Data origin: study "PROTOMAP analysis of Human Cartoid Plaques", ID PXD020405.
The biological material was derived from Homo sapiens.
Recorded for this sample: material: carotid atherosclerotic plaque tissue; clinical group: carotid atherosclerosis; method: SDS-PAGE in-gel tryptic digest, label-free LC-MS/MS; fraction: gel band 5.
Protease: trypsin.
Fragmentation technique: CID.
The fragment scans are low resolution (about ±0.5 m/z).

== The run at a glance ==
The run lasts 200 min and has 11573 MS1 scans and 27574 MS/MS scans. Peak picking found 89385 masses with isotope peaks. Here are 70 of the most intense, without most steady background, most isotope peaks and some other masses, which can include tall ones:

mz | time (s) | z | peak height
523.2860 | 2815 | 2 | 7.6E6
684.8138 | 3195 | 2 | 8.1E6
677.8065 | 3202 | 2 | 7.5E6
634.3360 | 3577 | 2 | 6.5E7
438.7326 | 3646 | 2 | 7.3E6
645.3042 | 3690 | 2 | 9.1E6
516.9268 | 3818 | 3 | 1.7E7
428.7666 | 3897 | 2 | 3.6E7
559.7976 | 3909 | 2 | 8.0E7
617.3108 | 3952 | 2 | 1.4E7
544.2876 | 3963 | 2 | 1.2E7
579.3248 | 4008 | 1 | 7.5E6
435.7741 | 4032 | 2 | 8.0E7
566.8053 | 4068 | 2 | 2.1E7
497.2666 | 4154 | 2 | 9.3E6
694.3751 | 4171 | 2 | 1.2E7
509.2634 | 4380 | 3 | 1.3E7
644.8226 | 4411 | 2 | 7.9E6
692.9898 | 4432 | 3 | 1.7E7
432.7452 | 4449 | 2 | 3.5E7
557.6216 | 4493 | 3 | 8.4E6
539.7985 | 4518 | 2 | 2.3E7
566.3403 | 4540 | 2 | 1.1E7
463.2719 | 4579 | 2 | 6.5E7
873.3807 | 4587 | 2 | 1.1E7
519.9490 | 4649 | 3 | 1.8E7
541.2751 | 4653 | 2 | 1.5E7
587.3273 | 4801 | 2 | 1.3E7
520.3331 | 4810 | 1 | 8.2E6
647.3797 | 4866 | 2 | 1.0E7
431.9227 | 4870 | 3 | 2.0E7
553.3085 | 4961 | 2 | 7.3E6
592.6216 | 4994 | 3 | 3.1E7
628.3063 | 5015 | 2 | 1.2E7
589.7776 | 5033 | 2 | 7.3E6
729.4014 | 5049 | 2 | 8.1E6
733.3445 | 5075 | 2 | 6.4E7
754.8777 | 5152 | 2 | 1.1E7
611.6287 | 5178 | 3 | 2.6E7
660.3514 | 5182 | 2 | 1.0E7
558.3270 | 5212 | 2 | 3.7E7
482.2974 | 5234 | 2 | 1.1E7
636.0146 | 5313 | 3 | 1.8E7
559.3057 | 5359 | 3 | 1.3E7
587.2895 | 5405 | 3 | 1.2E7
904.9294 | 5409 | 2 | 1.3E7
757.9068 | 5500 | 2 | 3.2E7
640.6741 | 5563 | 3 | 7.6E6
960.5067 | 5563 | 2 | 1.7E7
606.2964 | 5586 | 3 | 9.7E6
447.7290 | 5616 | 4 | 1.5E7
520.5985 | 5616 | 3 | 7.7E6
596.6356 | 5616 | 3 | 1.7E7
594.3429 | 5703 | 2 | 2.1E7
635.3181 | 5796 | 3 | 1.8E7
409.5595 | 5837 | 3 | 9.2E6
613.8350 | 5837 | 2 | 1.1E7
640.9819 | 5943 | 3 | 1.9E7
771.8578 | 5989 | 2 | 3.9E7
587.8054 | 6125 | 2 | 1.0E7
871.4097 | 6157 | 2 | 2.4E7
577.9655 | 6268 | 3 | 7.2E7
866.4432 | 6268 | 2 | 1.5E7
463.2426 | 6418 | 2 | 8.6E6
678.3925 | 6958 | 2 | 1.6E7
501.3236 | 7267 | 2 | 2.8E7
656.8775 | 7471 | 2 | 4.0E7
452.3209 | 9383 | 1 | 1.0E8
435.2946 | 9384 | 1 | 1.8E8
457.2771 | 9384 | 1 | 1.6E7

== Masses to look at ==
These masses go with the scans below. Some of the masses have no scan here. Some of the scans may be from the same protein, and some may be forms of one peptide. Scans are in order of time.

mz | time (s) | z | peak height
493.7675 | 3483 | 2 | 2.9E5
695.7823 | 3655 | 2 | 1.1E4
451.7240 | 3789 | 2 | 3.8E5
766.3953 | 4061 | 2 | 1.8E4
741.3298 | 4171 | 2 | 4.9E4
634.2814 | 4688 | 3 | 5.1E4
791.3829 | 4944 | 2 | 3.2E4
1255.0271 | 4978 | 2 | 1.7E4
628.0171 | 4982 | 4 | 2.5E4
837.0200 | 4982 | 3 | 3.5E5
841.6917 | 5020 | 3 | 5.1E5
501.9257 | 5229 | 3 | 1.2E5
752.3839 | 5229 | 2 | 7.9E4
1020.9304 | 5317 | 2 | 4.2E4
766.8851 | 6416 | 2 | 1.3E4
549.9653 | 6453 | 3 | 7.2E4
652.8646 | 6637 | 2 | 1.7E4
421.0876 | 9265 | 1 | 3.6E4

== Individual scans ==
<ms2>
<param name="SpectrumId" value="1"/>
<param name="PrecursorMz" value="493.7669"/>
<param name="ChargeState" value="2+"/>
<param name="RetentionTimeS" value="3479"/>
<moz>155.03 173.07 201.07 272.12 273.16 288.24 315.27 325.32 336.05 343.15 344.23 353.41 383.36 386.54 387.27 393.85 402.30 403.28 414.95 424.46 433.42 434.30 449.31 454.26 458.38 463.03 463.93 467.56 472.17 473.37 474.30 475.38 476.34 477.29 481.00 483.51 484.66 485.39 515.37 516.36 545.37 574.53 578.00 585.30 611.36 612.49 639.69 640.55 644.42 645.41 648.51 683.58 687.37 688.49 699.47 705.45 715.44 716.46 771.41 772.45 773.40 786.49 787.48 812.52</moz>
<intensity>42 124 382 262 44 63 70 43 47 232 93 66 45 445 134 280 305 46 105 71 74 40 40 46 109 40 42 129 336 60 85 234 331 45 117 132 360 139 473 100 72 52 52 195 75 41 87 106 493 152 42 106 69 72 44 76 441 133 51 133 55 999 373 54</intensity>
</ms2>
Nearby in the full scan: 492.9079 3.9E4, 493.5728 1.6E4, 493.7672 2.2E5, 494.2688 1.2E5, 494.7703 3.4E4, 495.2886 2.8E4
Annotation: 288.24 y2 | 402.30 y4 | 515.37 y5 | 644.42 y6 | 715.44 y7 | 458.38 y9 2+ | 272.12 b3 | 343.15 b4 | 472.17 b5 | 585.30 b6 | 699.47 b8 | 812.52 b9 | 454.26 b5-H2O | 315.27 a4 | 484.66 precursor-H2O 2+ | 403.28 y4 13C | 473.37 b5 13C | 516.36 y5 13C | 645.41 y6 13C | 716.46 y7 13C
Assignment: AAEAQ(+0.98)LGGLR
Estimated confidence: 90%
Competing matches: AEAAQ(+0.98)LGGLR (confidence 10%)
These differ by one swap of neighbours.
Source protein: Rootletin (CROCC, Q5TZA2)

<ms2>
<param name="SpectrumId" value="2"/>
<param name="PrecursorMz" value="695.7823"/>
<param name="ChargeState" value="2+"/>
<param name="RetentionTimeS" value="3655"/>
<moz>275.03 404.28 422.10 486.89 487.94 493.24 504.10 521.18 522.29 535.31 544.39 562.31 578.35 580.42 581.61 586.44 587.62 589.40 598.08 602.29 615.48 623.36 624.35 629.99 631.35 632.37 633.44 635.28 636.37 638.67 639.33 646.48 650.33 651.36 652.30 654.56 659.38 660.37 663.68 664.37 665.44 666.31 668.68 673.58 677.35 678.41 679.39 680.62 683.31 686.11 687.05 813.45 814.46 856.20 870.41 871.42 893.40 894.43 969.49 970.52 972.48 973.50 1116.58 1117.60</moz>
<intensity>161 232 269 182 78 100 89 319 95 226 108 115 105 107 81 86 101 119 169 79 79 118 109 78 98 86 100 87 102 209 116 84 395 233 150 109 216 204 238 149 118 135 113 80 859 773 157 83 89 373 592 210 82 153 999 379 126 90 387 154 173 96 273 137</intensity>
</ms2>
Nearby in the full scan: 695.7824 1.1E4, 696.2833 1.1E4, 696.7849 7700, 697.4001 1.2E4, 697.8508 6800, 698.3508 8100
Annotation: 404.28 y4 | 535.31 y5 | 650.33 y6 | 813.45 y7 | 870.41 y8 | 969.49 y9 | 1116.58 y10 | 275.03 b2 | 422.10 b3 | 521.18 b4 | 578.35 b5 | 629.99 y11-H2O 2+ | 504.10 b4-NH3 | 493.24 a4 | 687.05 precursor-H2O 2+ | 522.29 b4 13C | 814.46 y7 13C | 871.42 y8 13C | 970.52 y9 13C | 1117.60 y10 13C
Assignment: NC(+57.02)M(+15.99)VGYDMGATR
Estimated confidence: 99%
Competing matches: nothing close
Source protein: Inactive carboxypeptidase-like protein X2 (CPXM2, Q8N436)

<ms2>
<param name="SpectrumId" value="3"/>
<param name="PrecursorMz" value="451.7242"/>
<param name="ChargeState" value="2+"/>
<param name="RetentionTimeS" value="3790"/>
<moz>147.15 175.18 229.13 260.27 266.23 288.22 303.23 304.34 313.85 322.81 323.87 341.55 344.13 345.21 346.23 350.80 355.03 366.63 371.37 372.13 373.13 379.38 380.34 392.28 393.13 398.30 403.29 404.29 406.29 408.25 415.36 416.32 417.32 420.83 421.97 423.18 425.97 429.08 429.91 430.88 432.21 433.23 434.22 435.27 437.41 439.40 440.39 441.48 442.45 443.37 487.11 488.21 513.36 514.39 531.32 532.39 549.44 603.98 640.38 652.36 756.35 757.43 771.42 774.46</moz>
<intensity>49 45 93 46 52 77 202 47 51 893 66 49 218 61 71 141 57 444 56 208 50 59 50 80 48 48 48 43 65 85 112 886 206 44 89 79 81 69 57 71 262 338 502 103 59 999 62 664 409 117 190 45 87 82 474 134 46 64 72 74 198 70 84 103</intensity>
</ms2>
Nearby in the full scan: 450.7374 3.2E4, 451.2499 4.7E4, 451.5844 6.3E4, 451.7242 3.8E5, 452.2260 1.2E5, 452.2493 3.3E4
Annotation: 175.18 y1 | 288.22 y2 | 416.32 y3 | 531.32 y4 | 372.13 b3 | 487.11 b4 | 398.30 y3-H2O | 513.36 y4-H2O | 774.46 y6-NH3 | 355.03 b3-NH3 | 344.13 a3 | 373.13 b3 13C | 417.32 y3 13C | 488.21 b4 13C | 532.39 y4 13C
Assignment: (-17.03)-QIM(+15.99)DQLR
Estimated confidence: 90%
Competing matches: nothing close
Source protein: Mediator of RNA polymerase II transcription subunit 30 (MED30, Q96HR3)

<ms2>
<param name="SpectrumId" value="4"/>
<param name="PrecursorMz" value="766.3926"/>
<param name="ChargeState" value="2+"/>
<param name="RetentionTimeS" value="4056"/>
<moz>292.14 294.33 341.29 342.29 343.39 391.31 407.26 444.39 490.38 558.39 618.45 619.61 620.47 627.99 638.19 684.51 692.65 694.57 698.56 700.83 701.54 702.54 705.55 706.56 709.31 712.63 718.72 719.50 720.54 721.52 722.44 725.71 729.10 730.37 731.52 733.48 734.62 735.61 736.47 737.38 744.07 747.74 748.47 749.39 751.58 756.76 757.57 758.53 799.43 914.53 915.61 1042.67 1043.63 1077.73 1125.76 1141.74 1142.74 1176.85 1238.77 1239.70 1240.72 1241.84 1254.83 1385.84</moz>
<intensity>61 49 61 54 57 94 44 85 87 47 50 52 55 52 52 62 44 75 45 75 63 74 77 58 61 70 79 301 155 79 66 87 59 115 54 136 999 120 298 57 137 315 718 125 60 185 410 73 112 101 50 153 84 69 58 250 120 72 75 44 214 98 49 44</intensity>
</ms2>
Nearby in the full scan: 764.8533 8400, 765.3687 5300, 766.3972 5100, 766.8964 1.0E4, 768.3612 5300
Annotation: 294.33 y2 | 407.26 y3 | 698.56 y5 | 799.43 y6 | 914.53 y7 | 1042.67 y8 | 1141.74 y9 | 1240.72 y10 | 292.14 b2 | 391.31 b3 | 490.38 b4 | 618.45 b5 | 733.48 b6 | 1125.76 b9 | 1238.77 b10 | 1385.84 b11 | 705.55 a6 | 757.57 precursor-H2O 2+ | 915.61 y7 13C | 1043.63 y8 13C | 1142.74 y9 13C | 1239.70 b10 13C | 1241.84 y10 13C
Assignment: YKVVQDTYQIM(+15.99)K
Estimated confidence: 99%
Competing matches: nothing close
Source protein: Hepatocyte growth factor-regulated tyrosine kinase substrate (HGS, O14964)

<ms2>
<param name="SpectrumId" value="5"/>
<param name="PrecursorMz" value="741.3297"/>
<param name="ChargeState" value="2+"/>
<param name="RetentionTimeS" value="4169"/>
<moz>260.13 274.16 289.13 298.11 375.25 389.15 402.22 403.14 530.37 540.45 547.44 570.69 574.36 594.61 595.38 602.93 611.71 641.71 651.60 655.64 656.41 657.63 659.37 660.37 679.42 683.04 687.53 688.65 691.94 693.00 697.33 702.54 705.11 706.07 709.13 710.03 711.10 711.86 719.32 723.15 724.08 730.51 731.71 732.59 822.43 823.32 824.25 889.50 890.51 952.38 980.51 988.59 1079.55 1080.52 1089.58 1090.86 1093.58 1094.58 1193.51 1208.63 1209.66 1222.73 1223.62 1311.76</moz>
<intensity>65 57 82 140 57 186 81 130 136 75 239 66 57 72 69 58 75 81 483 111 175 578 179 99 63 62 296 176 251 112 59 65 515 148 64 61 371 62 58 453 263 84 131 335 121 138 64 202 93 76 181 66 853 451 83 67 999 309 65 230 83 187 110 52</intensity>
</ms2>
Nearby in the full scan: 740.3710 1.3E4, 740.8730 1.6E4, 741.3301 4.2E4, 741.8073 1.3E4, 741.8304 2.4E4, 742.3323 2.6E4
Annotation: 289.13 y2 | 402.22 y3 | 530.37 y4 | 659.37 y5 | 822.43 y6 | 1093.58 y8 | 547.44 y8 2+ | 1222.73 y9 | 691.94 y10 2+ | 260.13 b2 | 389.15 b3 | 823.32 b6 | 952.38 b7 | 1193.51 b9 | 602.93 y9-H2O 2+ | 732.59 precursor-H2O 2+ | 824.25 b6 13C | 1094.58 y8 13C | 1223.62 y9 13C
Assignment: VC(+57.02)EPC(+71.04)YEQLNR
Estimated confidence: 75%
Competing matches: nothing close
Source protein: Hepatocyte growth factor-regulated tyrosine kinase substrate (HGS, O14964), if the peptide is right

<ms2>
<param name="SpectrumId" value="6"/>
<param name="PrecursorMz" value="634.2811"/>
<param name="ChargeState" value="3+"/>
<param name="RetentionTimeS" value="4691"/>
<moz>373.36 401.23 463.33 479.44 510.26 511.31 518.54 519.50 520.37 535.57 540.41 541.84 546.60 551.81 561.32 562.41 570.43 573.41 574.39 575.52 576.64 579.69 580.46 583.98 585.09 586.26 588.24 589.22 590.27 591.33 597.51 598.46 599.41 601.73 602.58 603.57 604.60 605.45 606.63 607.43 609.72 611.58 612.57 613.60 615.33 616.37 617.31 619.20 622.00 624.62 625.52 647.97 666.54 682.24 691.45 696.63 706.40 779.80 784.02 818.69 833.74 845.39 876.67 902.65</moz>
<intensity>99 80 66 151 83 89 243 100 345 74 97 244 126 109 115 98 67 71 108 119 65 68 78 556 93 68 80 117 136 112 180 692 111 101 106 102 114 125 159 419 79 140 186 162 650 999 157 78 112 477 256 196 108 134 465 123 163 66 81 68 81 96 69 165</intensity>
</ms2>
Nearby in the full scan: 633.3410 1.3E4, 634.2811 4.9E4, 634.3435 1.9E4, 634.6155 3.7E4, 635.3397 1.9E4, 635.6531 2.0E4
Annotation: no ion series assigned
Assignment: none found

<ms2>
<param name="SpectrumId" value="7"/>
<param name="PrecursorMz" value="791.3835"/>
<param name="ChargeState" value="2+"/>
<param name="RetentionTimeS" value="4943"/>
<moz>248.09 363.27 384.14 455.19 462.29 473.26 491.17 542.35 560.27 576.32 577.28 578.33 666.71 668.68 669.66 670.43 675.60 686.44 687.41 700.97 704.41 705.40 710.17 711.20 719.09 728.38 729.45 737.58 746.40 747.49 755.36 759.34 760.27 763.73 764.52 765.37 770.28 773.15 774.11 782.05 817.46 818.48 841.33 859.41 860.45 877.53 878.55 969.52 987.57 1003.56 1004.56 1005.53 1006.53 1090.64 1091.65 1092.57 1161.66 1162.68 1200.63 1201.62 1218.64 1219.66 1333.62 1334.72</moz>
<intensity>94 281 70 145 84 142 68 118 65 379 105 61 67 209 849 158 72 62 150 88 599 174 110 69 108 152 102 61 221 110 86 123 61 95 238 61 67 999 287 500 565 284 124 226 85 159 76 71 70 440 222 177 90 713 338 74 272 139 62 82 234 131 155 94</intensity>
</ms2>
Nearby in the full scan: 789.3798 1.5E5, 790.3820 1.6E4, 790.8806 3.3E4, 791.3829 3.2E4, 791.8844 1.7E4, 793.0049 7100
Annotation: 248.09 y2 | 363.27 y3 | 462.29 y4 | 576.32 y5 | 704.41 y6 | 817.46 y7 | 1003.56 y8 | 1090.64 y9 | 1161.66 y10 | 675.60 y12 2+ | 719.09 y13 2+ | 491.17 b6 | 578.33 b7 | 764.52 b8 | 877.53 b9 | 1005.53 b10 | 1218.64 b12 | 1333.62 b13 | 686.44 y6-H2O | 687.41 y6-NH3 | 473.26 b6-H2O | 560.27 b7-H2O | 746.40 b8-H2O | 859.41 b9-H2O | 987.57 b10-H2O | 1200.63 b12-H2O | 1201.62 b12-NH3 | 782.05 precursor-H2O 2+ | 577.28 y5 13C | 705.40 y6 13C | 747.49 b8-H2O 13C | 765.37 b8 13C | 818.48 y7 13C | 860.45 b9-H2O 13C | 878.55 b9 13C | 1004.56 y8 13C | 1006.53 b10 13C | 1091.65 y9 13C | 1162.68 y10 13C | 1219.66 b12 13C | 1334.72 b13 13C
Assignment: SGSSTASWIQNVDTK picked at isotope +1
Estimated confidence: 90%
Competing matches: nothing close
Source protein: Apolipoprotein B-100 (APOB, P04114)

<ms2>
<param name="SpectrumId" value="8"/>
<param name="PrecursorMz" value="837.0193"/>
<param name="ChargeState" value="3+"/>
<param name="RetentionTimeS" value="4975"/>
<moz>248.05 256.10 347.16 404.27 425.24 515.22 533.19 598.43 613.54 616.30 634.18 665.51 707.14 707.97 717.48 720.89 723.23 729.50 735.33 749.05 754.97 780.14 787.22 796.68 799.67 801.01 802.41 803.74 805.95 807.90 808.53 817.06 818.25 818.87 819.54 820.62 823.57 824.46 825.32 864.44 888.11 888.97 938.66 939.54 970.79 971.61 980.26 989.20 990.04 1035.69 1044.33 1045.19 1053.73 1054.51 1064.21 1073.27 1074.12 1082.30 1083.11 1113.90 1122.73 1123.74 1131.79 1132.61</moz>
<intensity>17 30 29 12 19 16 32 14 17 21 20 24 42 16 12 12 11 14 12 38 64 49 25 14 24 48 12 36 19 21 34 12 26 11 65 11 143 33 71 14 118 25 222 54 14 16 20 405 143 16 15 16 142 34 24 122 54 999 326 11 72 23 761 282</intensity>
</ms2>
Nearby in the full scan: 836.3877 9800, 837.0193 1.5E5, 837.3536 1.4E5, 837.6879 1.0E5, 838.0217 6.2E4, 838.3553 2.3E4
Annotation: 665.51 y10 2+ | 780.14 y12 2+ | 823.57 y13 2+ | 888.11 y14 2+ | 938.66 y15 2+ | 989.20 y16 2+ | 1053.73 y17 2+ | 1082.30 y18 2+ | 1131.79 y19 2+ | 347.16 b3 | 533.19 b5 | 634.18 b6 | 616.30 b6-H2O | 1073.27 y18-H2O 2+ or y18-NH3 2+
Assignment: SC(+57.02)VGETTESTQC(+57.02)EDEELEHLR
Estimated confidence: 99%
Competing matches: nothing close
Source protein: Complement component C7 (C7, P10643)

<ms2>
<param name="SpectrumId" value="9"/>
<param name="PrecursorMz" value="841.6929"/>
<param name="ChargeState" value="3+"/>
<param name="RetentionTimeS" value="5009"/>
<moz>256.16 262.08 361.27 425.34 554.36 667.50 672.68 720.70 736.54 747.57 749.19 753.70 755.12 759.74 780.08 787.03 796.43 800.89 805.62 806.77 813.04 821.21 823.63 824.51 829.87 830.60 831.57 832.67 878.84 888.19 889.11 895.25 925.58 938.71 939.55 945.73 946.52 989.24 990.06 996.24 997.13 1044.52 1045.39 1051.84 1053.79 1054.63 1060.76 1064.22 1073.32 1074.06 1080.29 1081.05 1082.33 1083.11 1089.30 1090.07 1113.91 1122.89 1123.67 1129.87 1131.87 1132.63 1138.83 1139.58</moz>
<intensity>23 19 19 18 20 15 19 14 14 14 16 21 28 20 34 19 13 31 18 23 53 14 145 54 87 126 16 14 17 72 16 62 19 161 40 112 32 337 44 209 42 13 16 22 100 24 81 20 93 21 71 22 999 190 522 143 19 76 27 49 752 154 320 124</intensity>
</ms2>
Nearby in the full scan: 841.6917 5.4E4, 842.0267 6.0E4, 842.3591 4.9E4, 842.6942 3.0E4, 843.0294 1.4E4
Relative to scan 8, this peptide measures about 14.02 Da heavier. Shifted by that mass, divided by the ion's charge: that scan's y13 2+ to 830.60, y14 2+ to 895.25, y15 2+ to 945.73, y16 2+ to 996.24, y17 2+ to 1060.76.
Annotation: 830.60 y13 2+ | 895.25 y14 2+ | 945.73 y15 2+ | 996.24 y16 2+ | 1060.76 y17 2+ | 1089.30 y18 2+ | 1138.83 y19 2+
Assignment: SC(+57.02)VGETTESTQC(+71.04)EDEELEHLR
Estimated confidence: 70%
Competing matches: nothing close
Source protein: Complement component C7 (C7, P10643), if the peptide is right

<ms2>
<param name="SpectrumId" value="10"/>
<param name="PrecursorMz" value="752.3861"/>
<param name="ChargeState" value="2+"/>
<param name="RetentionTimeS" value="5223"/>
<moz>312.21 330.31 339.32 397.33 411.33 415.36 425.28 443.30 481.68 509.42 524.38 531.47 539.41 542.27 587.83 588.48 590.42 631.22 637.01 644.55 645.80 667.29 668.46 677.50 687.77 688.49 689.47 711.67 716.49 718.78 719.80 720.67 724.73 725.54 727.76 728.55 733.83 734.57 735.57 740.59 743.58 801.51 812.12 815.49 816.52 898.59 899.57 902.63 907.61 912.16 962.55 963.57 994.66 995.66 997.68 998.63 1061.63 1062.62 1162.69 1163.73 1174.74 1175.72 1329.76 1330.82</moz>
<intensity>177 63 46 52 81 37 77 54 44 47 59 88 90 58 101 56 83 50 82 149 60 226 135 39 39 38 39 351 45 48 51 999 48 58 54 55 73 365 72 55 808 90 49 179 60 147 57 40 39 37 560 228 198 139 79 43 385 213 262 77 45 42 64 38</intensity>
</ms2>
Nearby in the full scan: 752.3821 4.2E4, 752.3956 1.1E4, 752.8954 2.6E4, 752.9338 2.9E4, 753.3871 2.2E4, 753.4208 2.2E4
Annotation: 411.33 y3 | 539.41 y4 | 668.46 y5 | 815.49 y6 | 962.55 y7 | 1061.63 y8 | 531.47 y8 2+ | 587.83 y9 2+ | 644.55 y10 2+ | 330.31 b3 | 443.30 b4 | 542.27 b5 | 689.47 b6 | 1329.76 b11 | 425.28 b4-H2O | 524.38 b5-H2O | 415.36 a4 | 312.21 b3-H2O or y2 | 743.58 precursor-H2O 2+ | 816.52 y6 13C | 963.57 y7 13C | 1062.62 y8 13C | 1330.82 b11 13C
Assignment: ESLIVFM(+15.99)EQVHR
Estimated confidence: 99%
Competing matches: nothing close
Source protein: Inactive carboxypeptidase-like protein X2 (CPXM2, Q8N436)

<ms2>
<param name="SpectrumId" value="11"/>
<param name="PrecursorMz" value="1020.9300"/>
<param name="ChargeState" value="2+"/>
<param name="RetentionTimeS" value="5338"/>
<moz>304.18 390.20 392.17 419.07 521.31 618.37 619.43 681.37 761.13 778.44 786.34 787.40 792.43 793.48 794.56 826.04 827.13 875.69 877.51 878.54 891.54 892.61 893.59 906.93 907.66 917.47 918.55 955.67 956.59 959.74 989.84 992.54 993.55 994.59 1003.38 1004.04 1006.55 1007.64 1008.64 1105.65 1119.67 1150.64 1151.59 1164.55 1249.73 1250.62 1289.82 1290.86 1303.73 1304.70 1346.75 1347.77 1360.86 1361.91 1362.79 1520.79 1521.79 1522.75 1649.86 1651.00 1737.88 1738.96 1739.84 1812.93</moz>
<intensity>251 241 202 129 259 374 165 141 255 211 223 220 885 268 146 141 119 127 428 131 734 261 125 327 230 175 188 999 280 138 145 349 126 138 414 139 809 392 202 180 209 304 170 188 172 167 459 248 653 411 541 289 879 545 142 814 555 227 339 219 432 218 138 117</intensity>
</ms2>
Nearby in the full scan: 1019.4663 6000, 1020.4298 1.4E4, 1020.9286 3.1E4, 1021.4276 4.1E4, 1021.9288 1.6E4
Annotation: 304.18 y2 | 618.37 y5 | 792.43 y6 | 891.54 y7 | 1006.55 y8 | 1119.67 y9 | 1303.73 y11 | 1360.86 y12 | 1520.79 y13 | 761.13 y13 2+ | 1649.86 y14 | 1812.93 y15 | 906.93 y15 2+ | 955.67 y16 2+ | 392.17 b3 | 521.31 b4 | 681.37 b5 | 1150.64 b10 | 1249.73 b11 | 1737.88 b15 | 619.43 y5 13C | 793.48 y6 13C | 892.61 y7 13C | 1007.64 y8 13C | 1151.59 b10 13C | 1250.62 b11 13C | 1304.70 y11 13C | 1361.91 y12 13C | 1521.79 y13 13C | 1651.00 y14 13C | 1738.96 b15 13C
Assignment: MPYEC(+57.02)GPSLDVC(+71.04)AQDER
Estimated confidence: 75%
Competing matches: nothing close
Source protein: Complement component C7 (C7, P10643), if the peptide is right

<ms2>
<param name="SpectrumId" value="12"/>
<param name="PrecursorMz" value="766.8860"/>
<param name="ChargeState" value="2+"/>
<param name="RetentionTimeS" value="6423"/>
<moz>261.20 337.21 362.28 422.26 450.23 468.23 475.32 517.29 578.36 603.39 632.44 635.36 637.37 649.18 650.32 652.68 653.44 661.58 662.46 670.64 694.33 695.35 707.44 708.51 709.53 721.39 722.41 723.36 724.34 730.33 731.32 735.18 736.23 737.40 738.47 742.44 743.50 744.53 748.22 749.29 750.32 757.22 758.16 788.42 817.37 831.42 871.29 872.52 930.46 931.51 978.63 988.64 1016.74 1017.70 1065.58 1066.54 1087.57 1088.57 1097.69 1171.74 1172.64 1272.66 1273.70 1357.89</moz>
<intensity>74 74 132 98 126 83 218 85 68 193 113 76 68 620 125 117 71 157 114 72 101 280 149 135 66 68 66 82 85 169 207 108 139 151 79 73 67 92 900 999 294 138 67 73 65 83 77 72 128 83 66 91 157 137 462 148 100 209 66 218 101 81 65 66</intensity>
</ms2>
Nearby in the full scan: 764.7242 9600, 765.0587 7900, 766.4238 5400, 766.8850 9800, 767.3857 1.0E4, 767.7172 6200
Annotation: 261.20 y2 | 362.28 y3 | 475.32 y4 | 603.39 y5 | 831.42 y7 | 978.63 y8 | 1065.58 y9 | 468.23 b5 | 817.37 b8 | 930.46 b9 | 1171.74 b11 | 1272.66 b12 | 337.21 b4-H2O | 450.23 b5-H2O | 931.51 b9 13C | 1066.54 y9 13C | 1172.64 b11 13C | 1273.70 b12 13C
Assignment: (-17.03)-QVGSISM(+15.99)DLQLTNK
Estimated confidence: 99%
Competing matches: nothing close
Source protein: AP-1 complex subunit beta-1 (AP1B1, Q10567)

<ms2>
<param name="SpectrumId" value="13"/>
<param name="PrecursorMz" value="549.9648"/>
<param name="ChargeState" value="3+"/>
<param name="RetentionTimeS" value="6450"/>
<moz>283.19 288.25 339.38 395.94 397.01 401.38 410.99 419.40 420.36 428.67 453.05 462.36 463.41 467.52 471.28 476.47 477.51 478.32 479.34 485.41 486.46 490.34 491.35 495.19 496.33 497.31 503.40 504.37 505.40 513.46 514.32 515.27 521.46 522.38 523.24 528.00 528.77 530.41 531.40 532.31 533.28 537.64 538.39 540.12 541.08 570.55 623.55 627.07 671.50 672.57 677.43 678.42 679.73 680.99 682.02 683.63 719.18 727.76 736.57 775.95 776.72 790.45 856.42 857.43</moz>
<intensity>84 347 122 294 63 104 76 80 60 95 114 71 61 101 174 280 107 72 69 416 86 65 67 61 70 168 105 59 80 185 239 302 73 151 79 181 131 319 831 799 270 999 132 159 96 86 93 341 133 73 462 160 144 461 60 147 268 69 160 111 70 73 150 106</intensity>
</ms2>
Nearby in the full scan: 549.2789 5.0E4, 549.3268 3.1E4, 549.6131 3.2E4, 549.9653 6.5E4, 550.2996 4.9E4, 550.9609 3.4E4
Annotation: 288.25 y2 | 540.12 y4 | 570.55 y10 2+ | 627.07 y11 2+ | 683.63 y12 2+ | 775.95 y14 2+ | 283.19 b3 | 395.94 b4 | 623.55 b12 2+ | 680.99 b13 2+ | 397.01 b4 13C
Assignment: PNAIISVEGINHDIR
Estimated confidence: 99%
Competing matches: nothing close
Source protein: Inactive carboxypeptidase-like protein X2 (CPXM2, Q8N436)

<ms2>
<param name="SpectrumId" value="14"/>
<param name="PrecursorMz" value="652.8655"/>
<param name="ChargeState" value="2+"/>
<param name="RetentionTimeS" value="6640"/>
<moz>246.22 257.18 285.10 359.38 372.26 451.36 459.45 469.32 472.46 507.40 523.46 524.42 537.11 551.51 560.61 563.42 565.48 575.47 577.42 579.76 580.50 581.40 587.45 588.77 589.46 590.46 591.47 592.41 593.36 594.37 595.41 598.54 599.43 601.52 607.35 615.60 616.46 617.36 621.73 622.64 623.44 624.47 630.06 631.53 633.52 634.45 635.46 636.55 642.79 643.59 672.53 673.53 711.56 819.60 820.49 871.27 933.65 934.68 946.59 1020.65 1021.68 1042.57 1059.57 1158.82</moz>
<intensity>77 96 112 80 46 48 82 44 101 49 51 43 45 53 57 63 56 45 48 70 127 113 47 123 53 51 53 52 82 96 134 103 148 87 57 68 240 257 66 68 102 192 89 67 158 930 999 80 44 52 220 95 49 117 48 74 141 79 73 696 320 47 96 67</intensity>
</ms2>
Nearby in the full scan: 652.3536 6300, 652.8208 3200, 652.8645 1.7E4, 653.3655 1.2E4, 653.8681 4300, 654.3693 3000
Annotation: 246.22 y2 | 359.38 y3 | 472.46 y4 | 601.52 y5 | 672.53 y6 | 819.60 y7 | 933.65 y8 | 1020.65 y9 | 624.47 y12 2+ | 285.10 b4 | 372.26 b5 | 633.52 b7 | 946.59 b10 | 1059.57 b11 | 469.32 b6-NH3 | 1042.57 b11-NH3 | 257.18 a4 | 673.53 y6 13C | 820.49 y7 13C | 934.68 y8 13C | 1021.68 y9 13C
Assignment: GAGVSNFAELIVK
Estimated confidence: 99%
Competing matches: nothing close
Source protein: Receptor-type tyrosine-protein phosphatase U (PTPRU, Q92729)

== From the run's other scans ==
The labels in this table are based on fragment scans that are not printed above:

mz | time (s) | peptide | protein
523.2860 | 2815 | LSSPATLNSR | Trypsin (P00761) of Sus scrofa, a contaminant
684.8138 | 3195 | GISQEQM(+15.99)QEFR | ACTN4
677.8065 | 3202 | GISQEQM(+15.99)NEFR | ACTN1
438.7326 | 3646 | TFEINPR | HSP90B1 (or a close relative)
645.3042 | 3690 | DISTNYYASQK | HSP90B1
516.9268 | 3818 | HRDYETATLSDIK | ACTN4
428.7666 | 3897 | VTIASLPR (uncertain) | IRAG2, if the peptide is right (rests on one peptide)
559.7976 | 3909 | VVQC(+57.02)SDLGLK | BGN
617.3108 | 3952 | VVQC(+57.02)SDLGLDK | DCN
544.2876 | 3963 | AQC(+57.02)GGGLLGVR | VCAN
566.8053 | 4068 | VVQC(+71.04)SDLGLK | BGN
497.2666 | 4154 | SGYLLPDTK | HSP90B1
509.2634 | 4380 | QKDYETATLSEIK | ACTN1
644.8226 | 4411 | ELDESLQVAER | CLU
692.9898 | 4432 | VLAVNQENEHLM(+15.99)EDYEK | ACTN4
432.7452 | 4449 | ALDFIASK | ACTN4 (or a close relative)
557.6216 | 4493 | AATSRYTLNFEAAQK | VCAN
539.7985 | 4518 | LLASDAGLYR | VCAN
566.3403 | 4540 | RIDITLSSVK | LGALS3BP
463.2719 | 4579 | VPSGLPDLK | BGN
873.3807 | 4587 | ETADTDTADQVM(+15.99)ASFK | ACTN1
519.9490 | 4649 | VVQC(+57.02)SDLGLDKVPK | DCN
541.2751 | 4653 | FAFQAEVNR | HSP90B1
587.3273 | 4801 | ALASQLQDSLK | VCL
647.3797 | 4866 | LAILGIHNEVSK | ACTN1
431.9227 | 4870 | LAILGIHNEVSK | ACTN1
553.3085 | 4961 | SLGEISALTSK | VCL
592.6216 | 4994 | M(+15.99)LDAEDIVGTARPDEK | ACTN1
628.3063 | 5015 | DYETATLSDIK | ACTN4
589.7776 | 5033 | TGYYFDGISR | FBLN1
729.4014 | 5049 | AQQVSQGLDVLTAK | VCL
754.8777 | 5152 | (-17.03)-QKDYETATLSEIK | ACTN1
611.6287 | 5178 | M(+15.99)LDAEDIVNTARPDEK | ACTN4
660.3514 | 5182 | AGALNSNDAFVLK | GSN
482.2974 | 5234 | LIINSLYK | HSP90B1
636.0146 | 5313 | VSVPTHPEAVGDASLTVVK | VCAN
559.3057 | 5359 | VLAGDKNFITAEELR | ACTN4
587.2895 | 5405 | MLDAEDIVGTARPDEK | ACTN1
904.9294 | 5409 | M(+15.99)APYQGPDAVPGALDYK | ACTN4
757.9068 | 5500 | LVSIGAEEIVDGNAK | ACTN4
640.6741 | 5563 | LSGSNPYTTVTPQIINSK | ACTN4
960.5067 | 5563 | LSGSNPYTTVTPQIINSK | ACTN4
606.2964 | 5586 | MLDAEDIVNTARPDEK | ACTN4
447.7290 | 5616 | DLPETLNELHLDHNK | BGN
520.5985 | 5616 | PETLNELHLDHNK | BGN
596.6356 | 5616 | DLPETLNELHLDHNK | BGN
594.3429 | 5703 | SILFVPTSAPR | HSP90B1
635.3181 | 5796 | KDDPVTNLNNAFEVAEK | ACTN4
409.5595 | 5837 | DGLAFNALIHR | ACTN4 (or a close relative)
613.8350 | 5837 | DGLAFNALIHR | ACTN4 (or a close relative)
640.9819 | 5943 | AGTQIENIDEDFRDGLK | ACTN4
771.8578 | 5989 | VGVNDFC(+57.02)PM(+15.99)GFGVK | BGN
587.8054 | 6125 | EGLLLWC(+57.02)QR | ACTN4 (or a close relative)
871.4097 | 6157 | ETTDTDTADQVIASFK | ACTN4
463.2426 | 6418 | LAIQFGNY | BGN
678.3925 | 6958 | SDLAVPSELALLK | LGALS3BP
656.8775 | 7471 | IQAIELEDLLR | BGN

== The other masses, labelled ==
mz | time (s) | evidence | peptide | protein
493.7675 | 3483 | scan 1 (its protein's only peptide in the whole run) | AAEAQ(+0.98)LGGLR | CROCC (rests on one peptide)
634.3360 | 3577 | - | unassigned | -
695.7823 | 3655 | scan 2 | NC(+57.02)M(+15.99)VGYDMGATR | CPXM2
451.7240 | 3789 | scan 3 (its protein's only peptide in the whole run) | (-17.03)-QIM(+15.99)DQLR | MED30 (rests on one peptide)
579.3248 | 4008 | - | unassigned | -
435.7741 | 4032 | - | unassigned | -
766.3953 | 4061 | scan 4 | YKVVQDTYQIM(+15.99)K | HGS
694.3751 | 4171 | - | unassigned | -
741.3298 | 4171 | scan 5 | VC(+57.02)EPC(+71.04)YEQLNR (uncertain) | HGS, if the peptide is right
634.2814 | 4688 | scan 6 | unassigned | -
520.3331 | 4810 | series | probably an ethoxylated polymer, one of a series 44.026 Da apart in neutral mass | -
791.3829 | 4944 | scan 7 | SGSSTASWIQNVDTK picked at isotope +1 | APOB
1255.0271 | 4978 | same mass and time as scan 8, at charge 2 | SC(+57.02)VGETTESTQC(+57.02)EDEELEHLR | C7
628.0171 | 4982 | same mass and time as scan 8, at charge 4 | SC(+57.02)VGETTESTQC(+57.02)EDEELEHLR | C7
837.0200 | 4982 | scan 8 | SC(+57.02)VGETTESTQC(+57.02)EDEELEHLR | C7
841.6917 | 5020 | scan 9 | SC(+57.02)VGETTESTQC(+71.04)EDEELEHLR (uncertain) | C7, if the peptide is right
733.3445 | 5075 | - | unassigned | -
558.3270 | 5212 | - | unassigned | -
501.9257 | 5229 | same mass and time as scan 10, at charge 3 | ESLIVFM(+15.99)EQVHR | CPXM2
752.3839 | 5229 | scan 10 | ESLIVFM(+15.99)EQVHR | CPXM2
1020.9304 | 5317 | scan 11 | MPYEC(+57.02)GPSLDVC(+71.04)AQDER (uncertain) | C7, if the peptide is right
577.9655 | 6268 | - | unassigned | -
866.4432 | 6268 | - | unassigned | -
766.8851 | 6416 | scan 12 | (-17.03)-QVGSISM(+15.99)DLQLTNK | AP1B1
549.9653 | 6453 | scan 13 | PNAIISVEGINHDIR | CPXM2
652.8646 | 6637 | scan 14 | GAGVSNFAELIVK | PTPRU
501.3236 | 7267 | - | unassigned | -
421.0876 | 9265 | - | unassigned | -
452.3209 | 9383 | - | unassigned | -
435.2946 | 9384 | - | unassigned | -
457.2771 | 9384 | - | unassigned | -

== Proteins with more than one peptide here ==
- Scans 2, 10 and 13: 3 peptides of Inactive carboxypeptidase-like protein X2 (CPXM2, Q8N436). These scans cover residues 631-642, 657-671 and 702-713 of its 756 residues.